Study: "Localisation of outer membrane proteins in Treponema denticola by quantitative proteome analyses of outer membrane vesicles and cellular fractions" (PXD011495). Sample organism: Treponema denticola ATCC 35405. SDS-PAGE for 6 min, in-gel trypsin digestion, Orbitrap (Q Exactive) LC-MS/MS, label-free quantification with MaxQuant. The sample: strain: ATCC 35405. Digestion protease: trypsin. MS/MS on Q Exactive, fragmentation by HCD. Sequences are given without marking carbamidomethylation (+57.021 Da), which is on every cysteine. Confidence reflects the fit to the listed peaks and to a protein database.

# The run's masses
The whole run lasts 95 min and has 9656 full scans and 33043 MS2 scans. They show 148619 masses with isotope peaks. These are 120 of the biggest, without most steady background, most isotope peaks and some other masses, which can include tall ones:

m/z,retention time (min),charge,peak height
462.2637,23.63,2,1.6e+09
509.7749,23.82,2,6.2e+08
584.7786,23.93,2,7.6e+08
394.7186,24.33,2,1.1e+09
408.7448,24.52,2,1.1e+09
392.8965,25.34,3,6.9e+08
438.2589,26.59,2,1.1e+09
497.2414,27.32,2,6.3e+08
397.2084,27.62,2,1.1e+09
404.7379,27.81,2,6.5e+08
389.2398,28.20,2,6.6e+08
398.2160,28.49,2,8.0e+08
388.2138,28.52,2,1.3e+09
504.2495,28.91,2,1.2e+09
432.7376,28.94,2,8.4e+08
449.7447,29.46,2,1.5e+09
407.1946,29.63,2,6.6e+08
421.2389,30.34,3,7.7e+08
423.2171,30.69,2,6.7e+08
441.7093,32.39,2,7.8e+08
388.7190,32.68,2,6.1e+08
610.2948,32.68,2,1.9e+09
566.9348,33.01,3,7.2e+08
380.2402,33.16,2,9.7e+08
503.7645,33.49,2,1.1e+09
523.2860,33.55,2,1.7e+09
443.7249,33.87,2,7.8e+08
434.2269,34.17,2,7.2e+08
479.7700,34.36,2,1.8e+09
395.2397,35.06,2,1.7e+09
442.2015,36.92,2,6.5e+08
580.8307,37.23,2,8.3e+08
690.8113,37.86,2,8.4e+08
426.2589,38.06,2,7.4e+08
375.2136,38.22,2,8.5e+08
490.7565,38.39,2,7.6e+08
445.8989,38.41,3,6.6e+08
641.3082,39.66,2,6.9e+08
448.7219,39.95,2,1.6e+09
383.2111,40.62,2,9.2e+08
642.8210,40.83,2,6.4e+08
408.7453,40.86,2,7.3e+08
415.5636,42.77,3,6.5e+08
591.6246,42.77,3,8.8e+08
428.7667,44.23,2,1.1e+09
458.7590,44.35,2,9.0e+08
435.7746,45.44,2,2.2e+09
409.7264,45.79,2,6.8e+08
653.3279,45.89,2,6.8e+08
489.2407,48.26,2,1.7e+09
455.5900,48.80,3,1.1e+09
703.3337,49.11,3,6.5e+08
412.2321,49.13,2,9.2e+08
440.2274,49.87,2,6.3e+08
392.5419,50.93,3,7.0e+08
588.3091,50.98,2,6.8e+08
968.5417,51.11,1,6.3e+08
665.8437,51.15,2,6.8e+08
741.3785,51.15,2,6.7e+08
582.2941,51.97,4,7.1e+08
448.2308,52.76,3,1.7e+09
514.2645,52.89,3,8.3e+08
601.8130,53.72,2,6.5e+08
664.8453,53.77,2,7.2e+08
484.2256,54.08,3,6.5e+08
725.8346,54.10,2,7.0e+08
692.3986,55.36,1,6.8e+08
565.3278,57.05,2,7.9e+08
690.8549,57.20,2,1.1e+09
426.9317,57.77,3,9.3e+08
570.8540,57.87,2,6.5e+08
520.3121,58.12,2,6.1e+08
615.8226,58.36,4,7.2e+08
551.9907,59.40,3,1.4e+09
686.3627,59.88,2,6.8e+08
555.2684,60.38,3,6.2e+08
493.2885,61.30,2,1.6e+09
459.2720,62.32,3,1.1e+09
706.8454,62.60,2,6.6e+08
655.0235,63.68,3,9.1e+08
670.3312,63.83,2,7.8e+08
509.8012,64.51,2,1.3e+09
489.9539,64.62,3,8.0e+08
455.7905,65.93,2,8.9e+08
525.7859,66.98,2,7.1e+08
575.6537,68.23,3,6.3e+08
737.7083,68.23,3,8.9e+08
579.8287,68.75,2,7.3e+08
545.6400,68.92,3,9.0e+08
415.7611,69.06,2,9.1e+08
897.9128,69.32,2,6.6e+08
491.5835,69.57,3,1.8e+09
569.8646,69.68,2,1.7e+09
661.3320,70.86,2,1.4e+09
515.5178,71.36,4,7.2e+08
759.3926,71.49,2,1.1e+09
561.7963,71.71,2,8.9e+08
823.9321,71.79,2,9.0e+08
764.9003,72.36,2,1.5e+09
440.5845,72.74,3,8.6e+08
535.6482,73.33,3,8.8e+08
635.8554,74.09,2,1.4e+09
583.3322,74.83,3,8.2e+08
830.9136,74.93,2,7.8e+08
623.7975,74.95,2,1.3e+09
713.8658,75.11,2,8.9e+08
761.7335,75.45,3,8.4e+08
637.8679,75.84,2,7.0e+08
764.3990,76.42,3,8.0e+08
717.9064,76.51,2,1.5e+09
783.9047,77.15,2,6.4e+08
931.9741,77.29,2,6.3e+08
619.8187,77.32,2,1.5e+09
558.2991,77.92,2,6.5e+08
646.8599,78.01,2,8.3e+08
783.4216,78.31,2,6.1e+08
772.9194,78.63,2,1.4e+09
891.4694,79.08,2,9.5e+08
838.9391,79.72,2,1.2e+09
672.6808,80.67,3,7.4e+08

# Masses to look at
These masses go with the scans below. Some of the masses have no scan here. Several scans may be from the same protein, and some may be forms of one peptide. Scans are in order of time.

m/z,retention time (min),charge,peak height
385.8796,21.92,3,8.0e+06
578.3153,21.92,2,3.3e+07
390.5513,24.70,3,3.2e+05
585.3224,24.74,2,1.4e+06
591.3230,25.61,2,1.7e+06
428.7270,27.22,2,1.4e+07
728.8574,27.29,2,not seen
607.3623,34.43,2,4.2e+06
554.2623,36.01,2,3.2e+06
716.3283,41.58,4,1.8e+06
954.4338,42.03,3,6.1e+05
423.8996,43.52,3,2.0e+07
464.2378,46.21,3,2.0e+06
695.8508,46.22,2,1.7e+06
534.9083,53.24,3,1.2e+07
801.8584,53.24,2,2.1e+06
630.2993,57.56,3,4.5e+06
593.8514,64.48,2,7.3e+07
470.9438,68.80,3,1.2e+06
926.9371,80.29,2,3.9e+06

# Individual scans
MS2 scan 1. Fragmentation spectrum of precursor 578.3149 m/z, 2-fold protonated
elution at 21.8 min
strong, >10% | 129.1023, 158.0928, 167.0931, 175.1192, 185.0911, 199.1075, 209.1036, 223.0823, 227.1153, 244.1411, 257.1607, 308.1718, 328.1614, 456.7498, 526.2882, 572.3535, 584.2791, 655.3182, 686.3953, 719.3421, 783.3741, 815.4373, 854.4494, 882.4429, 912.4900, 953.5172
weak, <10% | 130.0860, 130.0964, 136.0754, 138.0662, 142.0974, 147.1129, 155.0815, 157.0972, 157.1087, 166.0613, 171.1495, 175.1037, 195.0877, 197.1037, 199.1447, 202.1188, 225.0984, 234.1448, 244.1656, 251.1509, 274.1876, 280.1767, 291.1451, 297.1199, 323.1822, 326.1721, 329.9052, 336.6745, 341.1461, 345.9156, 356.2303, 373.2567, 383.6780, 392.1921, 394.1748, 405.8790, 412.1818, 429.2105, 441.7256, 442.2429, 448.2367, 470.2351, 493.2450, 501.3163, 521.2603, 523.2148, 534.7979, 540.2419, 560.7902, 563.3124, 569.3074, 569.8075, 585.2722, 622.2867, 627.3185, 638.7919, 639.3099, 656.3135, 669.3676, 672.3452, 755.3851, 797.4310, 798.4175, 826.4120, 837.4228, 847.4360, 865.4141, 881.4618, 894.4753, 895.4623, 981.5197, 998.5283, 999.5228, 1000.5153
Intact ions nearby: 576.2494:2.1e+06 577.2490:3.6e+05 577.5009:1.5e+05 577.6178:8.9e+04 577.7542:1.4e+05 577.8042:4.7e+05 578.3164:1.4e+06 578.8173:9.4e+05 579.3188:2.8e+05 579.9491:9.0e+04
Labelled peaks: 175.1192 [y1]; 274.1876 [y2]; 373.2567 [y3]; 501.3163 [y4]; 572.3535 [y5]; 686.3953 [y6]; 815.4373 [y7]; 912.4900 [y8]; 456.7498 [y8++]; 534.7979 [y9++]; 244.1411 [b2]; 470.2351 [b4]; 584.2791 [b5]; 655.3182 [b6]; 328.1614 [b6++]; 783.3741 [b7]; 392.1921 [b7++]; 882.4429 [b8]; 441.7256 [b8++]; 981.5197 [b9]; 157.1087 [y1-H2O]; 158.0928 [y1-NH3]; 257.1607 [y2-NH3]; 356.2303 [y3-NH3]; 669.3676 [y6-NH3]; 797.4310 [y7-H2O]; 798.4175 [y7-NH3]; 894.4753 [y8-H2O]; 895.4623 [y8-NH3]; 448.2367 [y8-NH3++]; 526.2882 [y9-NH3++]; 227.1153 [b2-NH3]; 323.1822 [b3-H2O]; 383.6780 [b7-NH3++]; 865.4141 [b8-NH3]; 442.2429 [a4]; 627.3185 [a6]; 755.3851 [a7]; 854.4494 [a8]; 953.5172 [a9]; 569.3074 [prec-H2O++]; 569.8075 [prec-NH3++]; 171.1495 [VV-CO internal]; 199.1447 [VV internal]; 341.1461 [PEN internal]; 412.1818 [PENA internal]; 540.2419 [PENAQ internal]; 639.3099 [PENAQV internal]
Top candidate: SRPENAQVVR
Posterior probability: 99%
Protein: Protein translocase subunit SecA (secA, Q73LG6)

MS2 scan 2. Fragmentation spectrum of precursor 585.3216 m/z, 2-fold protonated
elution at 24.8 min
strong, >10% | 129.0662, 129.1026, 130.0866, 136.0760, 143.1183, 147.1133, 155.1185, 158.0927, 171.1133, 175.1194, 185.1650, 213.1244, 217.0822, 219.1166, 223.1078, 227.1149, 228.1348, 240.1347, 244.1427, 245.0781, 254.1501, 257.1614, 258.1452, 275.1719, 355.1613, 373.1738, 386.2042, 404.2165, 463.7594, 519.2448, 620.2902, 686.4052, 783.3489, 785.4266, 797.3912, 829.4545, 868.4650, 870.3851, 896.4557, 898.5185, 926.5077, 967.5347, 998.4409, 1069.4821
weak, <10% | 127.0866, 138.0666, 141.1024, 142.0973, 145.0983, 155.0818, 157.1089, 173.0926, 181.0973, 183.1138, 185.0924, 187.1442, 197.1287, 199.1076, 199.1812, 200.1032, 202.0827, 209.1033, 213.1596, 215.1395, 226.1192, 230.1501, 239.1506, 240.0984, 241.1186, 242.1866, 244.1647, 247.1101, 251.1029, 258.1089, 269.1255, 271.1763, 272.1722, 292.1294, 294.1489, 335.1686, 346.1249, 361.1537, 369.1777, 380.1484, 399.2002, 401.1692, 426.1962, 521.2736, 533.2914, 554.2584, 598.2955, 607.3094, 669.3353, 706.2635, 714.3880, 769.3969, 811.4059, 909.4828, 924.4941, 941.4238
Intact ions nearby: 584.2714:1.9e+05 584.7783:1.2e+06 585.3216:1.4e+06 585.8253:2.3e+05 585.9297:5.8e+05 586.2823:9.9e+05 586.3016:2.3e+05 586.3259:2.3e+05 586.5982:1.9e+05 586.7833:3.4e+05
Relative to scan 1, the neutral mass is about 14.01 Da heavier. Shared peaks include that scan's b2, y1 and y6. Shifted by that mass, divided by the ion's charge: that scan's b5 to 598.2955, b6 to 669.3353, b6++ to 335.1686, b7 to 797.3912, b7++ to 399.2002.
Labelled peaks: 175.1194 [y1]; 686.4052 [y6]; 829.4545 [y7]; 926.5077 [y8]; 463.7594 [y8++]; 244.1427 [b2]; 598.2955 [b5]; 669.3353 [b6]; 335.1686 [b6++]; 797.3912 [b7]; 399.2002 [b7++]; 896.4557 [b8]; 157.1089 [y1-H2O]; 158.0927 [y1-NH3]; 257.1614 [y2-NH3]; 909.4828 [y8-NH3]; 533.2914 [y9-NH3++]; 227.1149 [b2-NH3]; 769.3969 [a7]; 868.4650 [a8]; 355.1613 [PE[Methyl]N internal]; 426.1962 [PE[Methyl]NA internal]; 554.2584 [PE[Methyl]NAQ internal]
Top candidate: SRPE[Methyl]NAQVVR
Posterior probability: 90%
Protein: Protein translocase subunit SecA (secA, Q73LG6)

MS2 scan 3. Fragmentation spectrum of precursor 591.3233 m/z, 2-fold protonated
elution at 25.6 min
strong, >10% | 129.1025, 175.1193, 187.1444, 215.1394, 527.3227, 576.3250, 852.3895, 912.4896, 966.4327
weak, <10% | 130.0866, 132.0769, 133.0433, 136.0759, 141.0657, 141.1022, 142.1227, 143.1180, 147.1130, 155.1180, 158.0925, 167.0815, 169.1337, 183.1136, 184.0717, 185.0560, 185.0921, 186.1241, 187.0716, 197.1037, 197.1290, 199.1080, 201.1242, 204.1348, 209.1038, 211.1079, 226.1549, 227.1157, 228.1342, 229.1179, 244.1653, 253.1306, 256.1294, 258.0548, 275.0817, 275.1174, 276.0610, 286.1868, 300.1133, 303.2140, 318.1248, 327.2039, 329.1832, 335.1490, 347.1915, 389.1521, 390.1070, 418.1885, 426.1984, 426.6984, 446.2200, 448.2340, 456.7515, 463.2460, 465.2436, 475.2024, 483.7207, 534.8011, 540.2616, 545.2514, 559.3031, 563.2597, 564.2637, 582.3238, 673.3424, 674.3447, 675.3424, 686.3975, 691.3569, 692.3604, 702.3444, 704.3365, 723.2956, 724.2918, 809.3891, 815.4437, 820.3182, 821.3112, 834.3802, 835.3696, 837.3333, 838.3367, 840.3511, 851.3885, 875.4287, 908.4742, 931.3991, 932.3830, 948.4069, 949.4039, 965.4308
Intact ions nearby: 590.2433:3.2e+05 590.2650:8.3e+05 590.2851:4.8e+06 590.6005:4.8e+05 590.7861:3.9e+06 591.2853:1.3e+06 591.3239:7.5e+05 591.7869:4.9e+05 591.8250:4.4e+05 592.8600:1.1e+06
Labelled peaks: 175.1193 [y1]; 686.3975 [y6]; 815.4437 [y7]; 912.4896 [y8]; 456.7515 [y8++]; 534.8011 [y9++]; 809.3891 [b7]; 908.4742 [b8]; 158.0925 [y1-NH3]; 448.2340 [y8-NH3++]; 253.1306 [b2-NH3]; 446.2200 [b8-NH3++]; 582.3238 [prec-H2O++]
Top candidate: [Delta:H(2)C(2)]-SRPENAQVVR
Posterior probability: 35%
Also possible: another sequence or form (confidence 65%)
Protein: Protein translocase subunit SecA (secA, Q73LG6), if the peptide is right

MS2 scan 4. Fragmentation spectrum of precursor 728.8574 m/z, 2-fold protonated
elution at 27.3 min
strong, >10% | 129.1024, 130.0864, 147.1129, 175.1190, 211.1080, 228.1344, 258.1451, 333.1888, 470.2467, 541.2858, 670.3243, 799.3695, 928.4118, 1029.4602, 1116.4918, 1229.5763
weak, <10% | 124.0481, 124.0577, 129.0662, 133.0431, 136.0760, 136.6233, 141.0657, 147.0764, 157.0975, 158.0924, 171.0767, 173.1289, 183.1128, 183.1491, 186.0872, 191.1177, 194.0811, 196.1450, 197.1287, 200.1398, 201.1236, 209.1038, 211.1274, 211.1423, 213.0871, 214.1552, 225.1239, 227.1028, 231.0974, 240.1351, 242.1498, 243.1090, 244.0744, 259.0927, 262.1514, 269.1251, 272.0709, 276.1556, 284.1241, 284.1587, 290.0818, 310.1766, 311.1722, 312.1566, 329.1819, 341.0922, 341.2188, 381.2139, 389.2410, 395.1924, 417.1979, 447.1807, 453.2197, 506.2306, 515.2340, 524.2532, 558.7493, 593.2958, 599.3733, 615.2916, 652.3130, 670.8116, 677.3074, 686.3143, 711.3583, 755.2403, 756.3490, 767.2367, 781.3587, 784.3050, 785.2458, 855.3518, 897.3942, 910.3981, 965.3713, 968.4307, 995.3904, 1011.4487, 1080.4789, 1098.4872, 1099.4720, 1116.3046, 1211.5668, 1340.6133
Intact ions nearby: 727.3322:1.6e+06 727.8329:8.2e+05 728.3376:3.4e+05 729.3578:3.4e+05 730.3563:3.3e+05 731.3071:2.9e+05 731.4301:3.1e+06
Labelled peaks: 175.1190 [y1]; 262.1514 [y2]; 333.1888 [y3]; 470.2467 [y4]; 541.2858 [y5]; 670.3243 [y6]; 799.3695 [y7]; 928.4118 [y8]; 1029.4602 [y9]; 515.2340 [y9++]; 1116.4918 [y10]; 558.7493 [y10++]; 1229.5763 [y11]; 615.2916 [y11++]; 228.1344 [b2]; 341.2188 [b3]; 158.0924 [y1-NH3]; 453.2197 [y4-NH3]; 524.2532 [y5-NH3]; 652.3130 [y6-H2O]; 781.3587 [y7-H2O]; 910.3981 [y8-H2O]; 1011.4487 [y9-H2O]; 506.2306 [y9-H2O++]; 1098.4872 [y10-H2O]; 1099.4720 [y10-NH3]; 1211.5668 [y11-H2O]; 1340.6133 [y12-NH3]; 670.8116 [y12-NH3++]; 211.1080 [b2-NH3]; 200.1398 [a2]; 173.1289 [IS-CO internal]; 183.1128 [IS-H2O internal]; 201.1236 [IS internal]; 209.1038 [AH internal]; 213.0871 [TE-H2O internal]; 214.1552 [QI-CO internal]; 231.0974 [TE internal]; 242.1498 [QI internal]; 259.0927 [EE internal]; 311.1722 [QIS-H2O internal]; 329.1819 [QIS internal]
Top candidate: VQISTEEEAHASR
Posterior probability: 99%
Protein: Protein translocase subunit SecA (secA, Q73LG6)

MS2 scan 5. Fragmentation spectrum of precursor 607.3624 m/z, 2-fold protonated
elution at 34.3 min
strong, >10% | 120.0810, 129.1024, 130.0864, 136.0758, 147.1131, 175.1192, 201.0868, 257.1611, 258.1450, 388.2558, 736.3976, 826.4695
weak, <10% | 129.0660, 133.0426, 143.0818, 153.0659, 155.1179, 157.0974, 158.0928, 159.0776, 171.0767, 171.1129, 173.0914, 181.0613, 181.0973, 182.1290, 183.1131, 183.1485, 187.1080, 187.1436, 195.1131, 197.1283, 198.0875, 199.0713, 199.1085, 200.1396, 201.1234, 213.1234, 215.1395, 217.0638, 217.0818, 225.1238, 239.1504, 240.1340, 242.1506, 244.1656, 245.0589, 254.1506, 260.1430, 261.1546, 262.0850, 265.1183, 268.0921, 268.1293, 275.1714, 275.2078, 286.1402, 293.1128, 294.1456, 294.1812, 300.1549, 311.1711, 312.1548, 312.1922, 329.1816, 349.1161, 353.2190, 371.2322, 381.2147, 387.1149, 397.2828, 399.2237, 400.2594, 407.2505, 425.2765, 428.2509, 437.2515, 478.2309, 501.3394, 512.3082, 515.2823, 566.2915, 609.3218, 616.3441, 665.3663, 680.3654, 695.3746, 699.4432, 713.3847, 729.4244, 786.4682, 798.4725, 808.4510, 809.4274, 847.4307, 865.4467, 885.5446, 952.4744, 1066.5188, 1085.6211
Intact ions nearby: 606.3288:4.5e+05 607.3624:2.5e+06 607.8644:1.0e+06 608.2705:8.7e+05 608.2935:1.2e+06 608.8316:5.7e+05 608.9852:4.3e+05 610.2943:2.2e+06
Labelled peaks: 147.1131 [y1]; 275.1714 [y2]; 388.2558 [y3]; 501.3394 [y4]; 699.4432 [y6]; 786.4682 [y7]; 885.5446 [y8]; 1085.6211 [y10]; 200.1396 [b2]; 329.1816 [b3]; 428.2509 [b4]; 515.2823 [b5]; 258.1450 [b5++]; 713.3847 [b7]; 826.4695 [b8]; 129.1024 [y1-H2O]; 130.0864 [y1-NH3]; 257.1611 [y2-H2O]; 371.2322 [y3-NH3]; 182.1290 [b2-H2O]; 183.1131 [b2-NH3]; 311.1711 [b3-H2O]; 312.1548 [b3-NH3]; 695.3746 [b7-H2O]; 808.4510 [b8-H2O]; 798.4725 [a8]; 268.1293 [SPT-H2O internal]; 286.1402 [SPT internal]; 294.1812 [PTI-H2O internal]; 300.1549 [AEV internal]; 312.1922 [PTI internal]; 399.2237 [SPTI internal]; 425.2765 [PTII internal]
Top candidate: KAEVSPTIIQK
Posterior probability: 99%
Protein: HTH cro/C1-type domain-containing protein (TDE_1812, Q73LQ0)

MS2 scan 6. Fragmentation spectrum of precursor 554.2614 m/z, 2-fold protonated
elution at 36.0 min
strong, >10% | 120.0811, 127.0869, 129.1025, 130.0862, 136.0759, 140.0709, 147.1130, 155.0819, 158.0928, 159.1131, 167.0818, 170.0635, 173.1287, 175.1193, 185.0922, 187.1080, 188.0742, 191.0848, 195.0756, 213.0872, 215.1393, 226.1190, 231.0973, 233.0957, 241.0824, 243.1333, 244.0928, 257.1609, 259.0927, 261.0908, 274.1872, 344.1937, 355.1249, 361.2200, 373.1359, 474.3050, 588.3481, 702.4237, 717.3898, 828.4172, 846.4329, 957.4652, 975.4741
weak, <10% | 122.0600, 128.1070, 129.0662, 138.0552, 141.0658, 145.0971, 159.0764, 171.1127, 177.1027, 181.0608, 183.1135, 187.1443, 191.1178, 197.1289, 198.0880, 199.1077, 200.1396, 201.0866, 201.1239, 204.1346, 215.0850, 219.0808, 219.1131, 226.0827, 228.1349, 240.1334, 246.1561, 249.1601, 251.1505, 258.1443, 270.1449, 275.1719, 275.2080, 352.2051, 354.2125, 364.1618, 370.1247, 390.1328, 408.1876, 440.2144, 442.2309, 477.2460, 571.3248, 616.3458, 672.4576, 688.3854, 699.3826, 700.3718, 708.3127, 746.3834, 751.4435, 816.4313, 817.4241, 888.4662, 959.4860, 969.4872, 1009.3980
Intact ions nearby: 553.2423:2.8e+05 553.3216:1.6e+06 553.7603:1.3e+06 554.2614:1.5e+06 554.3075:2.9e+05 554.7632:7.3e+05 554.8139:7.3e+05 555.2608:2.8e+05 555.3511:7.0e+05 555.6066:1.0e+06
Labelled peaks: 175.1193 [y1]; 274.1872 [y2]; 361.2200 [y3]; 474.3050 [y4]; 588.3481 [y5]; 717.3898 [y6]; 846.4329 [y7]; 975.4741 [y8]; 261.0908 [b2]; 390.1328 [b3]; 158.0928 [y1-NH3]; 257.1609 [y2-NH3]; 344.1937 [y3-NH3]; 571.3248 [y5-NH3]; 699.3826 [y6-H2O]; 828.4172 [y7-H2O]; 957.4652 [y8-H2O]; 233.0957 [a2]; 355.1249 [EEN-H2O internal]; 373.1359 [EEN internal]
Top candidate: MEEENISVR picked at isotope +1
Posterior probability: 99%
Protein: HTH cro/C1-type domain-containing protein (TDE_1812, Q73LQ0)

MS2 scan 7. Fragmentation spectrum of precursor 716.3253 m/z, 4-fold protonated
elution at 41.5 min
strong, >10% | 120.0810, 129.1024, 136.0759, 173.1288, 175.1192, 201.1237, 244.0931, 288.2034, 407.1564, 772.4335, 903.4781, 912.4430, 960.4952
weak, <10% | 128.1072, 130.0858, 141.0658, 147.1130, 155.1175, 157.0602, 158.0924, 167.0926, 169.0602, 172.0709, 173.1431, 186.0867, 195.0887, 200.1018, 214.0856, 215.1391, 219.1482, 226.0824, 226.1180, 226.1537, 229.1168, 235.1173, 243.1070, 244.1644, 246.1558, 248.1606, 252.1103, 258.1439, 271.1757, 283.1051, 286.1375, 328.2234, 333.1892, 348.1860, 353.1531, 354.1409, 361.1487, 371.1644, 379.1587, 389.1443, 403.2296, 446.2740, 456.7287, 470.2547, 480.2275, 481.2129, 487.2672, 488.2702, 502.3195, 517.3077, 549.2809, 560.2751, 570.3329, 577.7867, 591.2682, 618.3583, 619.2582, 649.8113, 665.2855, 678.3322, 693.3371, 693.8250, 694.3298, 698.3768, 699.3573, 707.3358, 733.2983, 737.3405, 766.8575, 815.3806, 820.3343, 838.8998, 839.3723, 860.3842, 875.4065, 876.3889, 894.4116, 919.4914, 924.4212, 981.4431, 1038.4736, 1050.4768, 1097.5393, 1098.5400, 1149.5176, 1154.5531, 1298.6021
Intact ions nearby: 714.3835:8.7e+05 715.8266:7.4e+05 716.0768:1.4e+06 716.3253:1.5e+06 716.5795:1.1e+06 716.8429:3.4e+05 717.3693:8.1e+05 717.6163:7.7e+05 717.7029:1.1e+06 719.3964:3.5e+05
Labelled peaks: 175.1192 [y1]; 246.1558 [y2]; 333.1892 [y3]; 446.2740 [y4]; 517.3077 [y5]; 618.3583 [y6]; 772.4335 [y8]; 903.4781 [y9]; 960.4952 [y10]; 1097.5393 [y11]; 549.2809 [y11++]; 1154.5531 [y12]; 577.7867 [y12++]; 1298.6021 [y14]; 649.8113 [y14++]; 693.3371 [y15++]; 766.8575 [y16++]; 838.8998 [y18++]; 201.1237 [b2]; 1038.4736 [b10]; 665.2855 [b13++]; 158.0924 [y1-NH3]; 698.3768 [y7-NH3]; 173.1288 [a2]; 167.0926 [GH-CO internal]; 172.0709 [GN internal]; 186.0867 [QG internal]; 195.0887 [GH internal]; 200.1018 [AQ internal]; 243.1070 [GNA internal]; 252.1103 [GHG internal]; 120.0810 [imm F]; 1098.5400 [y11 isotope]
Top candidate: SIQGNAQHN[Deamidated]SM[Oxidation]GSFSGSGHGMGPTALSAR picked at isotope +1
Posterior probability: 35%
Also possible: SIQGN[Deamidated]AQHNSM[Oxidation]GSFSGSGHGMGPTALSAR picked at isotope +1 (confidence 35%); SIQGNAQ[Deamidated]HNSM[Oxidation]GSFSGSGHGMGPTALSAR picked at isotope +1 (confidence 10%); SIQ[Deamidated]GNAQHNSM[Oxidation]GSFSGSGHGMGPTALSAR picked at isotope +1 (confidence 10%)
Protein: Protein translocase subunit SecA (secA, Q73LG6)

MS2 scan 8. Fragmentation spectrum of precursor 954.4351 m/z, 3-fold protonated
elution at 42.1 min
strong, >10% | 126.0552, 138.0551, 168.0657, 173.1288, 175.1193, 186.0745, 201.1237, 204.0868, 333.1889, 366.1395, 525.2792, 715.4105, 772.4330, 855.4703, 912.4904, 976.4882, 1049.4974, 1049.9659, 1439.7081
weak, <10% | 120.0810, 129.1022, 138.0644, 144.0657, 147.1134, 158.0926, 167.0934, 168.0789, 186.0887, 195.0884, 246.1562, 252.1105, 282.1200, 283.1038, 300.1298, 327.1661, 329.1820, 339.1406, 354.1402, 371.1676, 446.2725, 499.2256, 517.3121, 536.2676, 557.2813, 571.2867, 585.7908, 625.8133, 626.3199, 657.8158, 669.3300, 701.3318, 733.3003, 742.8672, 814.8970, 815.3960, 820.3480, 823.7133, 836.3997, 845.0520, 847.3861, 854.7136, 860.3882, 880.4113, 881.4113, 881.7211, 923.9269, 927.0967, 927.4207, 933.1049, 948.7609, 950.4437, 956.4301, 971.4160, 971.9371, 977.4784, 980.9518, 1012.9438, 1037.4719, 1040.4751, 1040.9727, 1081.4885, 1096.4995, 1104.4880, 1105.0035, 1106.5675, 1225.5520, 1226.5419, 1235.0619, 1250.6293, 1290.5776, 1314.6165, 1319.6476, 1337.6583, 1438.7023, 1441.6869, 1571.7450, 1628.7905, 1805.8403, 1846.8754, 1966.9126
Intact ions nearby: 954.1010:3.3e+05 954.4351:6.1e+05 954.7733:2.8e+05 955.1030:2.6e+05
Labelled peaks: 175.1193 [y1]; 246.1562 [y2]; 333.1889 [y3]; 446.2725 [y4]; 517.3121 [y5]; 715.4105 [y7]; 772.4330 [y8]; 976.4882 [y10]; 557.2813 [y11++]; 585.7908 [y12++]; 1314.6165 [y14]; 657.8158 [y14++]; 701.3318 [y15++]; 1012.9438 [y21++]; 1081.4885 [y22++]; 201.1237 [b2]; 329.1820 [b3]; 571.2867 [b6]; 836.3997 [b8]; 950.4437 [b9]; 1037.4719 [b10]; 1225.5520 [b12]; 971.4160 [b20++]; 158.0926 [y1-NH3]; 855.4703 [y9-CH4SO]; 912.4904 [y10-CH4SO]; 525.2792 [y11-CH4SO++]; 1106.5675 [y12-CH4SO]; 1250.6293 [y14-CH4SO]; 625.8133 [y14-CH4SO++]; 1337.6583 [y15-CH4SO]; 669.3300 [y15-CH4SO++]; 1628.7905 [y18-CH4SO]; 980.9518 [y21-CH4SO++]; 173.1288 [a2]; 252.1105 [GHG internal]; 282.1200 [SGH internal]; 300.1298 [QGN internal]; 327.1661 [GPTA internal]; 339.1406 [HNS internal]; 371.1676 [QGNA internal]; 120.0810 [imm F]; 626.3199 [y14-CH4SO++ isotope]
Top candidate: SIQGNAQHNSMGSFSGSGHGM[Oxidation]GPTALSAR picked at isotope +1
Posterior probability: 99%
Protein: Protein translocase subunit SecA (secA, Q73LG6)

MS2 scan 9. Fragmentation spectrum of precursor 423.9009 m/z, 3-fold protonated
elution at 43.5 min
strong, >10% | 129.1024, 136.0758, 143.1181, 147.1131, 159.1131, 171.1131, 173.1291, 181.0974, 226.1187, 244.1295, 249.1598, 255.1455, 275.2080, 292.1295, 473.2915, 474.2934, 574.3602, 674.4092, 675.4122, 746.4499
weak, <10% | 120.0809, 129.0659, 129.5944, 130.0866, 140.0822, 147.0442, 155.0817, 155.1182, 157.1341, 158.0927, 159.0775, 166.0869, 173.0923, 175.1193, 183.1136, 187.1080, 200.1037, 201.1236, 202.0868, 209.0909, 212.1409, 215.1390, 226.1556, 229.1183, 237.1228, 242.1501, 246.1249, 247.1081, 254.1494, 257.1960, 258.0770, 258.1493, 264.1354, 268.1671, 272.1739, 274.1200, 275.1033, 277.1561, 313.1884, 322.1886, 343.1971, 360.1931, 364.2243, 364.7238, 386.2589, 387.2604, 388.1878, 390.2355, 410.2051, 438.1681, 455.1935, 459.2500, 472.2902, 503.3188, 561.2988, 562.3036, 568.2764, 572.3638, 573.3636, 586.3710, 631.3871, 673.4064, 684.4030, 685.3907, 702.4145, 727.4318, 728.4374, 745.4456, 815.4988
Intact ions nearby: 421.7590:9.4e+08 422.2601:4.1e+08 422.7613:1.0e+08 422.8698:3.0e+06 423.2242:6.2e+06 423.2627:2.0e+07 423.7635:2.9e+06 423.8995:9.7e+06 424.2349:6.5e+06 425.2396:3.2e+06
Labelled peaks: 147.1131 [y1]; 275.2080 [y2]; 390.2355 [y3]; 503.3188 [y4]; 574.3602 [y5]; 702.4145 [y6]; 815.4988 [y7]; 292.1295 [b2]; 455.1935 [b3]; 568.2764 [b4]; 129.1024 [y1-H2O]; 130.0866 [y1-NH3]; 257.1960 [y2-H2O]; 129.5944 [y2-NH3++]; 187.1080 [y3-NH3++]; 684.4030 [y6-H2O]; 685.3907 [y6-NH3]; 343.1971 [y6-NH3++]; 274.1200 [b2-H2O]; 275.1033 [b2-NH3]; 438.1681 [b3-NH3]; 264.1354 [a2]; 313.1884 [LQA internal]; 136.0758 [imm Y]
Top candidate: YQYLQAIDKK
Posterior probability: 99%
Protein: Protein translocase subunit SecA (secA, Q73LG6)

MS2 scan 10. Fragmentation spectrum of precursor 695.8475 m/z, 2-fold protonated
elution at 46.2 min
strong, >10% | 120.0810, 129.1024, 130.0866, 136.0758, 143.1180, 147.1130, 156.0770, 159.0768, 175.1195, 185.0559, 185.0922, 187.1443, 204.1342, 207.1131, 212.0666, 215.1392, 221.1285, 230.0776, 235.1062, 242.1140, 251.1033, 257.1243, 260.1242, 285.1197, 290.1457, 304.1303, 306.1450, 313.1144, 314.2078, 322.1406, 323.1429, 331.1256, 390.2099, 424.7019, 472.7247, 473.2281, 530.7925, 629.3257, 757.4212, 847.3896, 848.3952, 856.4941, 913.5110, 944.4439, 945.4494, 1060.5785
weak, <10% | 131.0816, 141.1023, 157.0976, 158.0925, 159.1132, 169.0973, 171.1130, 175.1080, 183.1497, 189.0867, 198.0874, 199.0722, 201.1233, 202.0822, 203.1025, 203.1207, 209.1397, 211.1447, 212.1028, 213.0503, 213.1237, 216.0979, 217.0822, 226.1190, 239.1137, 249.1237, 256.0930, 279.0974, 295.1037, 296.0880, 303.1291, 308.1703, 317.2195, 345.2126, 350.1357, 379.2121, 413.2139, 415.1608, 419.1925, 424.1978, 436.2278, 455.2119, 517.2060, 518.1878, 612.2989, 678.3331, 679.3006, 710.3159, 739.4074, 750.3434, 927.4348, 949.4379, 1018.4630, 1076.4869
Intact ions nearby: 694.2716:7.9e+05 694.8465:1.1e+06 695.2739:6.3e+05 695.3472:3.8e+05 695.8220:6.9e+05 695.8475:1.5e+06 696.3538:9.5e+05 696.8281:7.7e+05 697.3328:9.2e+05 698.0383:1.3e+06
Labelled peaks: 175.1195 [y1]; 290.1457 [y2]; 419.1925 [y3]; 629.3257 [y5]; 757.4212 [y6]; 379.2121 [y6++]; 856.4941 [y7]; 913.5110 [y8]; 1060.5785 [y9]; 530.7925 [y9++]; 230.0776 [b2]; 331.1256 [b3]; 158.0925 [y1-NH3]; 612.2989 [y5-NH3]; 739.4074 [y6-H2O]; 212.0666 [b2-H2O]; 213.0503 [b2-NH3]; 313.1144 [b3-H2O]; 517.2060 [b5-H2O]; 518.1878 [b5-NH3]; 202.0822 [a2]; 303.1291 [a3]; 306.1450 [TFG internal]; 455.2119 [PIED internal]; 120.0810 [imm F]
Top candidate: DNTFGVKPIEDR
Posterior probability: 90%
Protein: Glycoside-hydrolase family GH114 TIM-barrel domain-containing protein (TDE_1609, Q73MA0)

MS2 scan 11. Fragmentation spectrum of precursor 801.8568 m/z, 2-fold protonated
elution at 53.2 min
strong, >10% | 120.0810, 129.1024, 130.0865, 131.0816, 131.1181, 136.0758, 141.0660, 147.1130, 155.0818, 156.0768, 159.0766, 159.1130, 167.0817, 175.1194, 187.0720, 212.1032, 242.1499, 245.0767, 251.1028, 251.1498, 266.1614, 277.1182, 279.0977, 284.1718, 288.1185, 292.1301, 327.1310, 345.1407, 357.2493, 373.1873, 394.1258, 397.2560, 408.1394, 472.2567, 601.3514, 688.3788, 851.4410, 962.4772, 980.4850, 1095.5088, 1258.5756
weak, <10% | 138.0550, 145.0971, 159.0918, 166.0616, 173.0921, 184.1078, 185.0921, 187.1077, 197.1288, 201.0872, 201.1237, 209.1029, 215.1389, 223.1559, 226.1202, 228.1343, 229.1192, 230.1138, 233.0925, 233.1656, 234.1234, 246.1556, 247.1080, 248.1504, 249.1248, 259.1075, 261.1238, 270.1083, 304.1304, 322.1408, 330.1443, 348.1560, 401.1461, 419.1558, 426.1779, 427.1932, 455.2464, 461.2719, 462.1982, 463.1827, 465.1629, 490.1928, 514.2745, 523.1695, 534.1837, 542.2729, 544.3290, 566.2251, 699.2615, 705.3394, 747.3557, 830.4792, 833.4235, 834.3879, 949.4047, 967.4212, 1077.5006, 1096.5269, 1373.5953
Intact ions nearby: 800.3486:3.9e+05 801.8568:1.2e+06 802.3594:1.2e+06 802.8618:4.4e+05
Labelled peaks: 147.1130 [y1]; 284.1718 [y2]; 397.2560 [y3]; 544.3290 [y4]; 601.3514 [y5]; 688.3788 [y6]; 851.4410 [y7]; 980.4850 [y8]; 1095.5088 [y9]; 1258.5756 [y10]; 1373.5953 [y11]; 159.0766 [b2]; 230.1138 [b3]; 345.1407 [b4]; 129.1024 [y1-H2O]; 130.0865 [y1-NH3]; 266.1614 [y2-H2O]; 833.4235 [y7-H2O]; 962.4772 [y8-H2O]; 1077.5006 [y9-H2O]; 141.0660 [b2-H2O]; 212.1032 [b3-H2O]; 327.1310 [b4-H2O]; 490.1928 [b5-H2O]; 131.0816 [a2]; 145.0971 [TA-CO internal]; 155.0818 [TA-H2O internal]; 173.0921 [TA internal]; 187.0720 [AD internal]; 223.1559 [IH-CO internal]; 233.0925 [YS-H2O internal]; 245.0767 [DE internal]; 251.1028 [YS internal]; 251.1498 [IH internal]; 270.1083 [TAD-H2O internal]; 279.0977 [DY internal]; 288.1185 [TAD internal]; 292.1301 [SGF internal]; 394.1258 [DYD internal]; 408.1394 [YDE internal]; 465.1629 [ADYD internal]; 523.1695 [DYDE internal]; 120.0810 [imm F]; 136.0758 [imm Y]
Top candidate: GTADYDEYSGFIHK
Posterior probability: 99%
Protein: Uncharacterized protein (TDE_0551, Q73Q92)

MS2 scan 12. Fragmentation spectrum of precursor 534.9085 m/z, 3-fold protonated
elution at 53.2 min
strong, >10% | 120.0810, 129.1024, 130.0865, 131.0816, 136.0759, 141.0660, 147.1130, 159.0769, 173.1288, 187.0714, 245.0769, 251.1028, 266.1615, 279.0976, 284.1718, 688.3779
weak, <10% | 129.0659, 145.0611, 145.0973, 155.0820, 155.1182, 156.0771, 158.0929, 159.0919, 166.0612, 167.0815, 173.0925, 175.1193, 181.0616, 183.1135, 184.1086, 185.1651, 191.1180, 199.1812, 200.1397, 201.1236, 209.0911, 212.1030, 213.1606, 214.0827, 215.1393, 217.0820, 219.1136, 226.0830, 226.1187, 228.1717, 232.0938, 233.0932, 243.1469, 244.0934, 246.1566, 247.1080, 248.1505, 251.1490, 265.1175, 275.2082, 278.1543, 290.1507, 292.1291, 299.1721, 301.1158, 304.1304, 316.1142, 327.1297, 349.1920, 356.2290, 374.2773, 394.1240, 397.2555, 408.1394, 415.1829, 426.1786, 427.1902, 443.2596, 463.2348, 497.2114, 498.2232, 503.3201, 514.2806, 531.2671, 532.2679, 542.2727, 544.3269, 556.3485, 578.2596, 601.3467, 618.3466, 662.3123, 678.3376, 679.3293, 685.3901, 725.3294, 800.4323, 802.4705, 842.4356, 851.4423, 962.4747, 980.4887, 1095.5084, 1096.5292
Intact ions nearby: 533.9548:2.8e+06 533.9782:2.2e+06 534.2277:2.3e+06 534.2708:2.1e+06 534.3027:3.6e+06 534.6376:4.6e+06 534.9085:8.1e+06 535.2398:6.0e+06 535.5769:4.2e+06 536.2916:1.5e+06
Same neutral mass as scan 11, in a different charge state and at about the same time. Shared peaks include that scan's y2, y3, y4, y5, y6, y7, y8 and y9.
Labelled peaks: 147.1130 [y1]; 284.1718 [y2]; 397.2555 [y3]; 544.3269 [y4]; 601.3467 [y5]; 688.3779 [y6]; 851.4423 [y7]; 980.4887 [y8]; 1095.5084 [y9]; 159.0769 [b2]; 129.1024 [y1-H2O]; 130.0865 [y1-NH3]; 266.1615 [y2-H2O]; 962.4747 [y8-H2O]; 141.0660 [b2-H2O]; 212.1030 [b3-H2O]; 327.1297 [b4-H2O]; 131.0816 [a2]; 145.0611 [SG internal]; 145.0973 [TA-CO internal]; 155.0820 [TA-H2O internal]; 173.0925 [TA internal]; 187.0714 [AD internal]; 217.0820 [DE-CO internal]; 233.0932 [YS-H2O internal]; 245.0769 [DE internal]; 251.1028 [YS internal]; 251.1490 [IH internal]; 279.0976 [DY internal]; 292.1291 [SGF internal]; 394.1240 [DYD internal]; 408.1394 [YDE internal]; 120.0810 [imm F]; 136.0759 [imm Y]
Top candidate: GTADYDEYSGFIHK
Posterior probability: 99%
Protein: Uncharacterized protein (TDE_0551, Q73Q92)

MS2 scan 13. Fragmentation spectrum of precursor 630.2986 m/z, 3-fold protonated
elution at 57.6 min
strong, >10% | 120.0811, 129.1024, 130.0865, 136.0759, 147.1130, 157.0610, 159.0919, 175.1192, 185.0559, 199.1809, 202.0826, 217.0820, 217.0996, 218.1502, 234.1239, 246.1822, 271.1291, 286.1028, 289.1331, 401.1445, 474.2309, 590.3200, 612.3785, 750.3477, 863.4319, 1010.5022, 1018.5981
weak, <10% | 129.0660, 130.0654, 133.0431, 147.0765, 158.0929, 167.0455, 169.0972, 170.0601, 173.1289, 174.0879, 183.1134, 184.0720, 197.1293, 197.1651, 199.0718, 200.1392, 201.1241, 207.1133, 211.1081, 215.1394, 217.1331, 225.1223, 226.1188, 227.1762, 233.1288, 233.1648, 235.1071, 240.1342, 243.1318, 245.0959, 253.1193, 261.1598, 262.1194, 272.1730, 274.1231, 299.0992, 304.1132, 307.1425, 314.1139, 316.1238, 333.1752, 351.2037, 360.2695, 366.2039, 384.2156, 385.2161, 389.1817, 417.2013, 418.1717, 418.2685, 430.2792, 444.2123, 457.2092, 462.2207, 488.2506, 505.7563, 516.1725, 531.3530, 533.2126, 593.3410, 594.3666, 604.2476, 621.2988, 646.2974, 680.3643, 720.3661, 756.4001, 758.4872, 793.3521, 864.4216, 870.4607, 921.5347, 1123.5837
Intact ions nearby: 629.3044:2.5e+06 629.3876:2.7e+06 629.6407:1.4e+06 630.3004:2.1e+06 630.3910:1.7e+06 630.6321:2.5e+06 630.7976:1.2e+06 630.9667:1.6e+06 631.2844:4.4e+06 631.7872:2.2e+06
Labelled peaks: 147.1130 [y1]; 218.1502 [y2]; 333.1752 [y3]; 462.2207 [y4]; 590.3200 [y5]; 750.3477 [y6]; 863.4319 [y7]; 1010.5022 [y8]; 505.7563 [y8++]; 1123.5837 [y9]; 202.0826 [b2]; 316.1238 [b3]; 129.1024 [y1-H2O]; 130.0865 [y1-NH3]; 200.1392 [y2-H2O]; 201.1241 [y2-NH3]; 444.2123 [y4-H2O]; 184.0720 [b2-H2O]; 185.0559 [b2-NH3]; 299.0992 [b3-NH3]; 174.0879 [a2]; 286.1028 [SSE-H2O internal]; 304.1132 [SSE internal]; 417.2013 [SSEI internal]; 120.0811 [imm F]; 133.0431 [imm C(cam)]
Top candidate: SNNFSSEIFLCKEDAK
Posterior probability: 99%
Protein: Phosphocarrier protein HPr (ptsH, Q73N61)

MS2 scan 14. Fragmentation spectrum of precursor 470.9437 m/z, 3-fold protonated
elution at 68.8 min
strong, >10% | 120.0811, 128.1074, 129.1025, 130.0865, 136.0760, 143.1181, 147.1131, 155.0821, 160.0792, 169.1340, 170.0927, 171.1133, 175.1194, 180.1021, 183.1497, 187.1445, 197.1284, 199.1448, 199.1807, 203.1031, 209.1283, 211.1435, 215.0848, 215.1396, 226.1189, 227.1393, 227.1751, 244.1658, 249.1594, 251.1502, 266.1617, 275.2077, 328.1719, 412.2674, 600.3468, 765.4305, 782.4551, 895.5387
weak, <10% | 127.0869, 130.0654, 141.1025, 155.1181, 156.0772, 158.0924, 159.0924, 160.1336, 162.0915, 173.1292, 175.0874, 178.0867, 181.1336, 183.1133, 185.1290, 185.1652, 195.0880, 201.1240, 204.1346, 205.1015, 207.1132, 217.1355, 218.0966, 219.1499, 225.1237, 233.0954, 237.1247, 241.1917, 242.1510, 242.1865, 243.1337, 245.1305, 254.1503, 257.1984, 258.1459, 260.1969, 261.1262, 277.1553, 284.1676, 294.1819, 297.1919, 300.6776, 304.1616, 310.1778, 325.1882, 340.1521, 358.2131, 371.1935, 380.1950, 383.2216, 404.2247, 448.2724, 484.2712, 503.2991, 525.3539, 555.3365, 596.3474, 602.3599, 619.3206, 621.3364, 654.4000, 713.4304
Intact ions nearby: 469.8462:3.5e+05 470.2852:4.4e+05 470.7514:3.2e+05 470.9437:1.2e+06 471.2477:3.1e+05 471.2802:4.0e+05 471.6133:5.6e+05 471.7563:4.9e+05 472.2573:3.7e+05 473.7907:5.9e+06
Labelled peaks: 147.1131 [y1]; 275.2077 [y2]; 412.2674 [y3]; 525.3539 [y4]; 654.4000 [y5]; 782.4551 [y6]; 895.5387 [y7]; 448.2724 [y7++]; 555.3365 [y9++]; 171.1133 [b2]; 129.1025 [y1-H2O]; 130.0865 [y1-NH3]; 257.1984 [y2-H2O]; 765.4305 [y6-NH3]; 383.2216 [y6-NH3++]; 143.1181 [a2]; 371.1935 [LQE internal]; 380.1950 [EIH internal]
Top candidate: GLMTLLQEIHKK
Posterior probability: 99%
Protein: Glycoside-hydrolase family GH114 TIM-barrel domain-containing protein (TDE_1609, Q73MA0)

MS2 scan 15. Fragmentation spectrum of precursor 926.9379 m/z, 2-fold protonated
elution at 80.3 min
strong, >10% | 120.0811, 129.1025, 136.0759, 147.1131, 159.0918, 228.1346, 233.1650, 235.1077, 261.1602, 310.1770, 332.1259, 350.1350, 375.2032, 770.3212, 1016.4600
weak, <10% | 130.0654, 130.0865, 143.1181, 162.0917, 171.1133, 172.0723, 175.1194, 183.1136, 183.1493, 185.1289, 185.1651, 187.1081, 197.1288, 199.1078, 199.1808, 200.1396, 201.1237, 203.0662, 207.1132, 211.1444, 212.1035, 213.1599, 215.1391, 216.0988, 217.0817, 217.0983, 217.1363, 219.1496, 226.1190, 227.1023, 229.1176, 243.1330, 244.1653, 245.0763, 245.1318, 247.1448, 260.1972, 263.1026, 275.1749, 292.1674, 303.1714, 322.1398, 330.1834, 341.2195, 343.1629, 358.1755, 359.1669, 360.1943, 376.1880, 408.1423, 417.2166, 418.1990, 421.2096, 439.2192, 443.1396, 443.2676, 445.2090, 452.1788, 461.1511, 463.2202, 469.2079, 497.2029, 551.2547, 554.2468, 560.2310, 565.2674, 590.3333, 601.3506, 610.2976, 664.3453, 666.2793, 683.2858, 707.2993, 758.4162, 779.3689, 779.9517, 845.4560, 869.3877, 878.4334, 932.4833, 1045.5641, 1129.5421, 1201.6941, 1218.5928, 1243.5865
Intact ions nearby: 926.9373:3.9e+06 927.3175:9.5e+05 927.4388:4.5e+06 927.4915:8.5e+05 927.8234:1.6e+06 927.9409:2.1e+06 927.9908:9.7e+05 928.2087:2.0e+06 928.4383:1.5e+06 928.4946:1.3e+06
Labelled peaks: 147.1131 [y1]; 310.1770 [y2]; 439.2192 [y3]; 554.2468 [y4]; 683.2858 [y5]; 770.3212 [y6]; 869.3877 [y7]; 1016.4600 [y8]; 1129.5421 [y9]; 1243.5865 [y10]; 235.1077 [b2]; 350.1350 [b3]; 497.2029 [b4]; 129.1025 [y1-H2O]; 130.0865 [y1-NH3]; 292.1674 [y2-H2O]; 421.2096 [y3-H2O]; 217.0983 [b2-H2O]; 332.1259 [b3-H2O]; 707.2993 [b6-NH3]; 207.1132 [a2]; 322.1398 [a3]; 469.2079 [a4]; 187.1081 [VS internal]; 200.1396 [LN-CO internal]; 203.0662 [SD internal]; 217.0817 [SE internal]; 219.1496 [FV-CO internal]; 228.1346 [LN internal]; 233.1650 [FL-CO internal]; 245.0763 [ED internal]; 247.1448 [FV internal]; 261.1602 [FL internal]; 263.1026 [DF internal]; 341.2195 [LNL internal]; 375.2032 [FLN internal]; 376.1880 [DFL internal]; 408.1423 [DEY internal]; 461.1511 [SEDE internal]; 463.2202 [SDFL internal]; 120.0811 [imm F]; 136.0759 [imm Y]
Top candidate: FSDFLNLFVSEDEYK
Posterior probability: 99%
Protein: Uncharacterized protein (TDE_0551, Q73Q92)

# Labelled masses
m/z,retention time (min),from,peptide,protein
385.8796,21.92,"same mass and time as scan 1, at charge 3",SRPENAQVVR,secA
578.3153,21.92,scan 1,SRPENAQVVR,secA
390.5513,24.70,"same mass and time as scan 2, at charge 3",SRPE[Methyl]NAQVVR,secA
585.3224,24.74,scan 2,SRPE[Methyl]NAQVVR,secA
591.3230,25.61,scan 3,[Delta:H(2)C(2)]-SRPENAQVVR (only a guess),"secA, if the peptide is right"
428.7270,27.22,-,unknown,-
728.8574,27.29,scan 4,VQISTEEEAHASR,secA
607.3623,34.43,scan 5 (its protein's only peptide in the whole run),KAEVSPTIIQK,HTH cro/C1-type domain-containing protein (Q73LQ0) (rests on one peptide)
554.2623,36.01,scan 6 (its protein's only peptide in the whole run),MEEENISVR picked at isotope +1,HTH cro/C1-type domain-containing protein (Q73LQ0) (rests on one peptide)
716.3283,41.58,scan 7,SIQGNAQHN[Deamidated]SM[Oxidation]GSFSGSGHGMGPTALSAR picked at isotope +1 (uncertain),secA
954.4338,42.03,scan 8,SIQGNAQHNSMGSFSGSGHGM[Oxidation]GPTALSAR picked at isotope +1,secA
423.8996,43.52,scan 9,YQYLQAIDKK,secA
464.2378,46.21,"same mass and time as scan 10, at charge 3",DNTFGVKPIEDR,Glycoside-hydrolase family GH114 TIM-barrel domain-containing protein (Q73MA0)
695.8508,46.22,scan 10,DNTFGVKPIEDR,Glycoside-hydrolase family GH114 TIM-barrel domain-containing protein (Q73MA0)
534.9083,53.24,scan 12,GTADYDEYSGFIHK,Uncharacterized protein (Q73Q92)
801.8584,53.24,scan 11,GTADYDEYSGFIHK,Uncharacterized protein (Q73Q92)
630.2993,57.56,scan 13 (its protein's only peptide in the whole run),SNNFSSEIFLCKEDAK,ptsH (rests on one peptide)
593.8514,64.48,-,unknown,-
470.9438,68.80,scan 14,GLMTLLQEIHKK,Glycoside-hydrolase family GH114 TIM-barrel domain-containing protein (Q73MA0)
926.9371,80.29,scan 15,FSDFLNLFVSEDEYK,Uncharacterized protein (Q73Q92)

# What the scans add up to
- Scans 1, 2, 4, 7, 8 and 9: 4 peptides of Protein translocase subunit SecA (secA, Q73LG6). These scans cover residues 777-786, 841-853 and 857-895 of its 922 residues. Scan 3 may belong here too.
- Scans 5 and 6: 2 peptides of HTH cro/C1-type domain-containing protein (TDE_1812, Q73LQ0). These scans cover residues 37-45 and 50-60 of its 91 residues.
- Scans 10 and 14: 2 peptides of Glycoside-hydrolase family GH114 TIM-barrel domain-containing protein (TDE_1609, Q73MA0). These scans cover residues 154-165 and 207-218 of its 273 residues.
- Scans 11, 12 and 15: 2 peptides of Uncharacterized protein (TDE_0551, Q73Q92). These scans cover residues 82-95 and 154-168 of its 176 residues.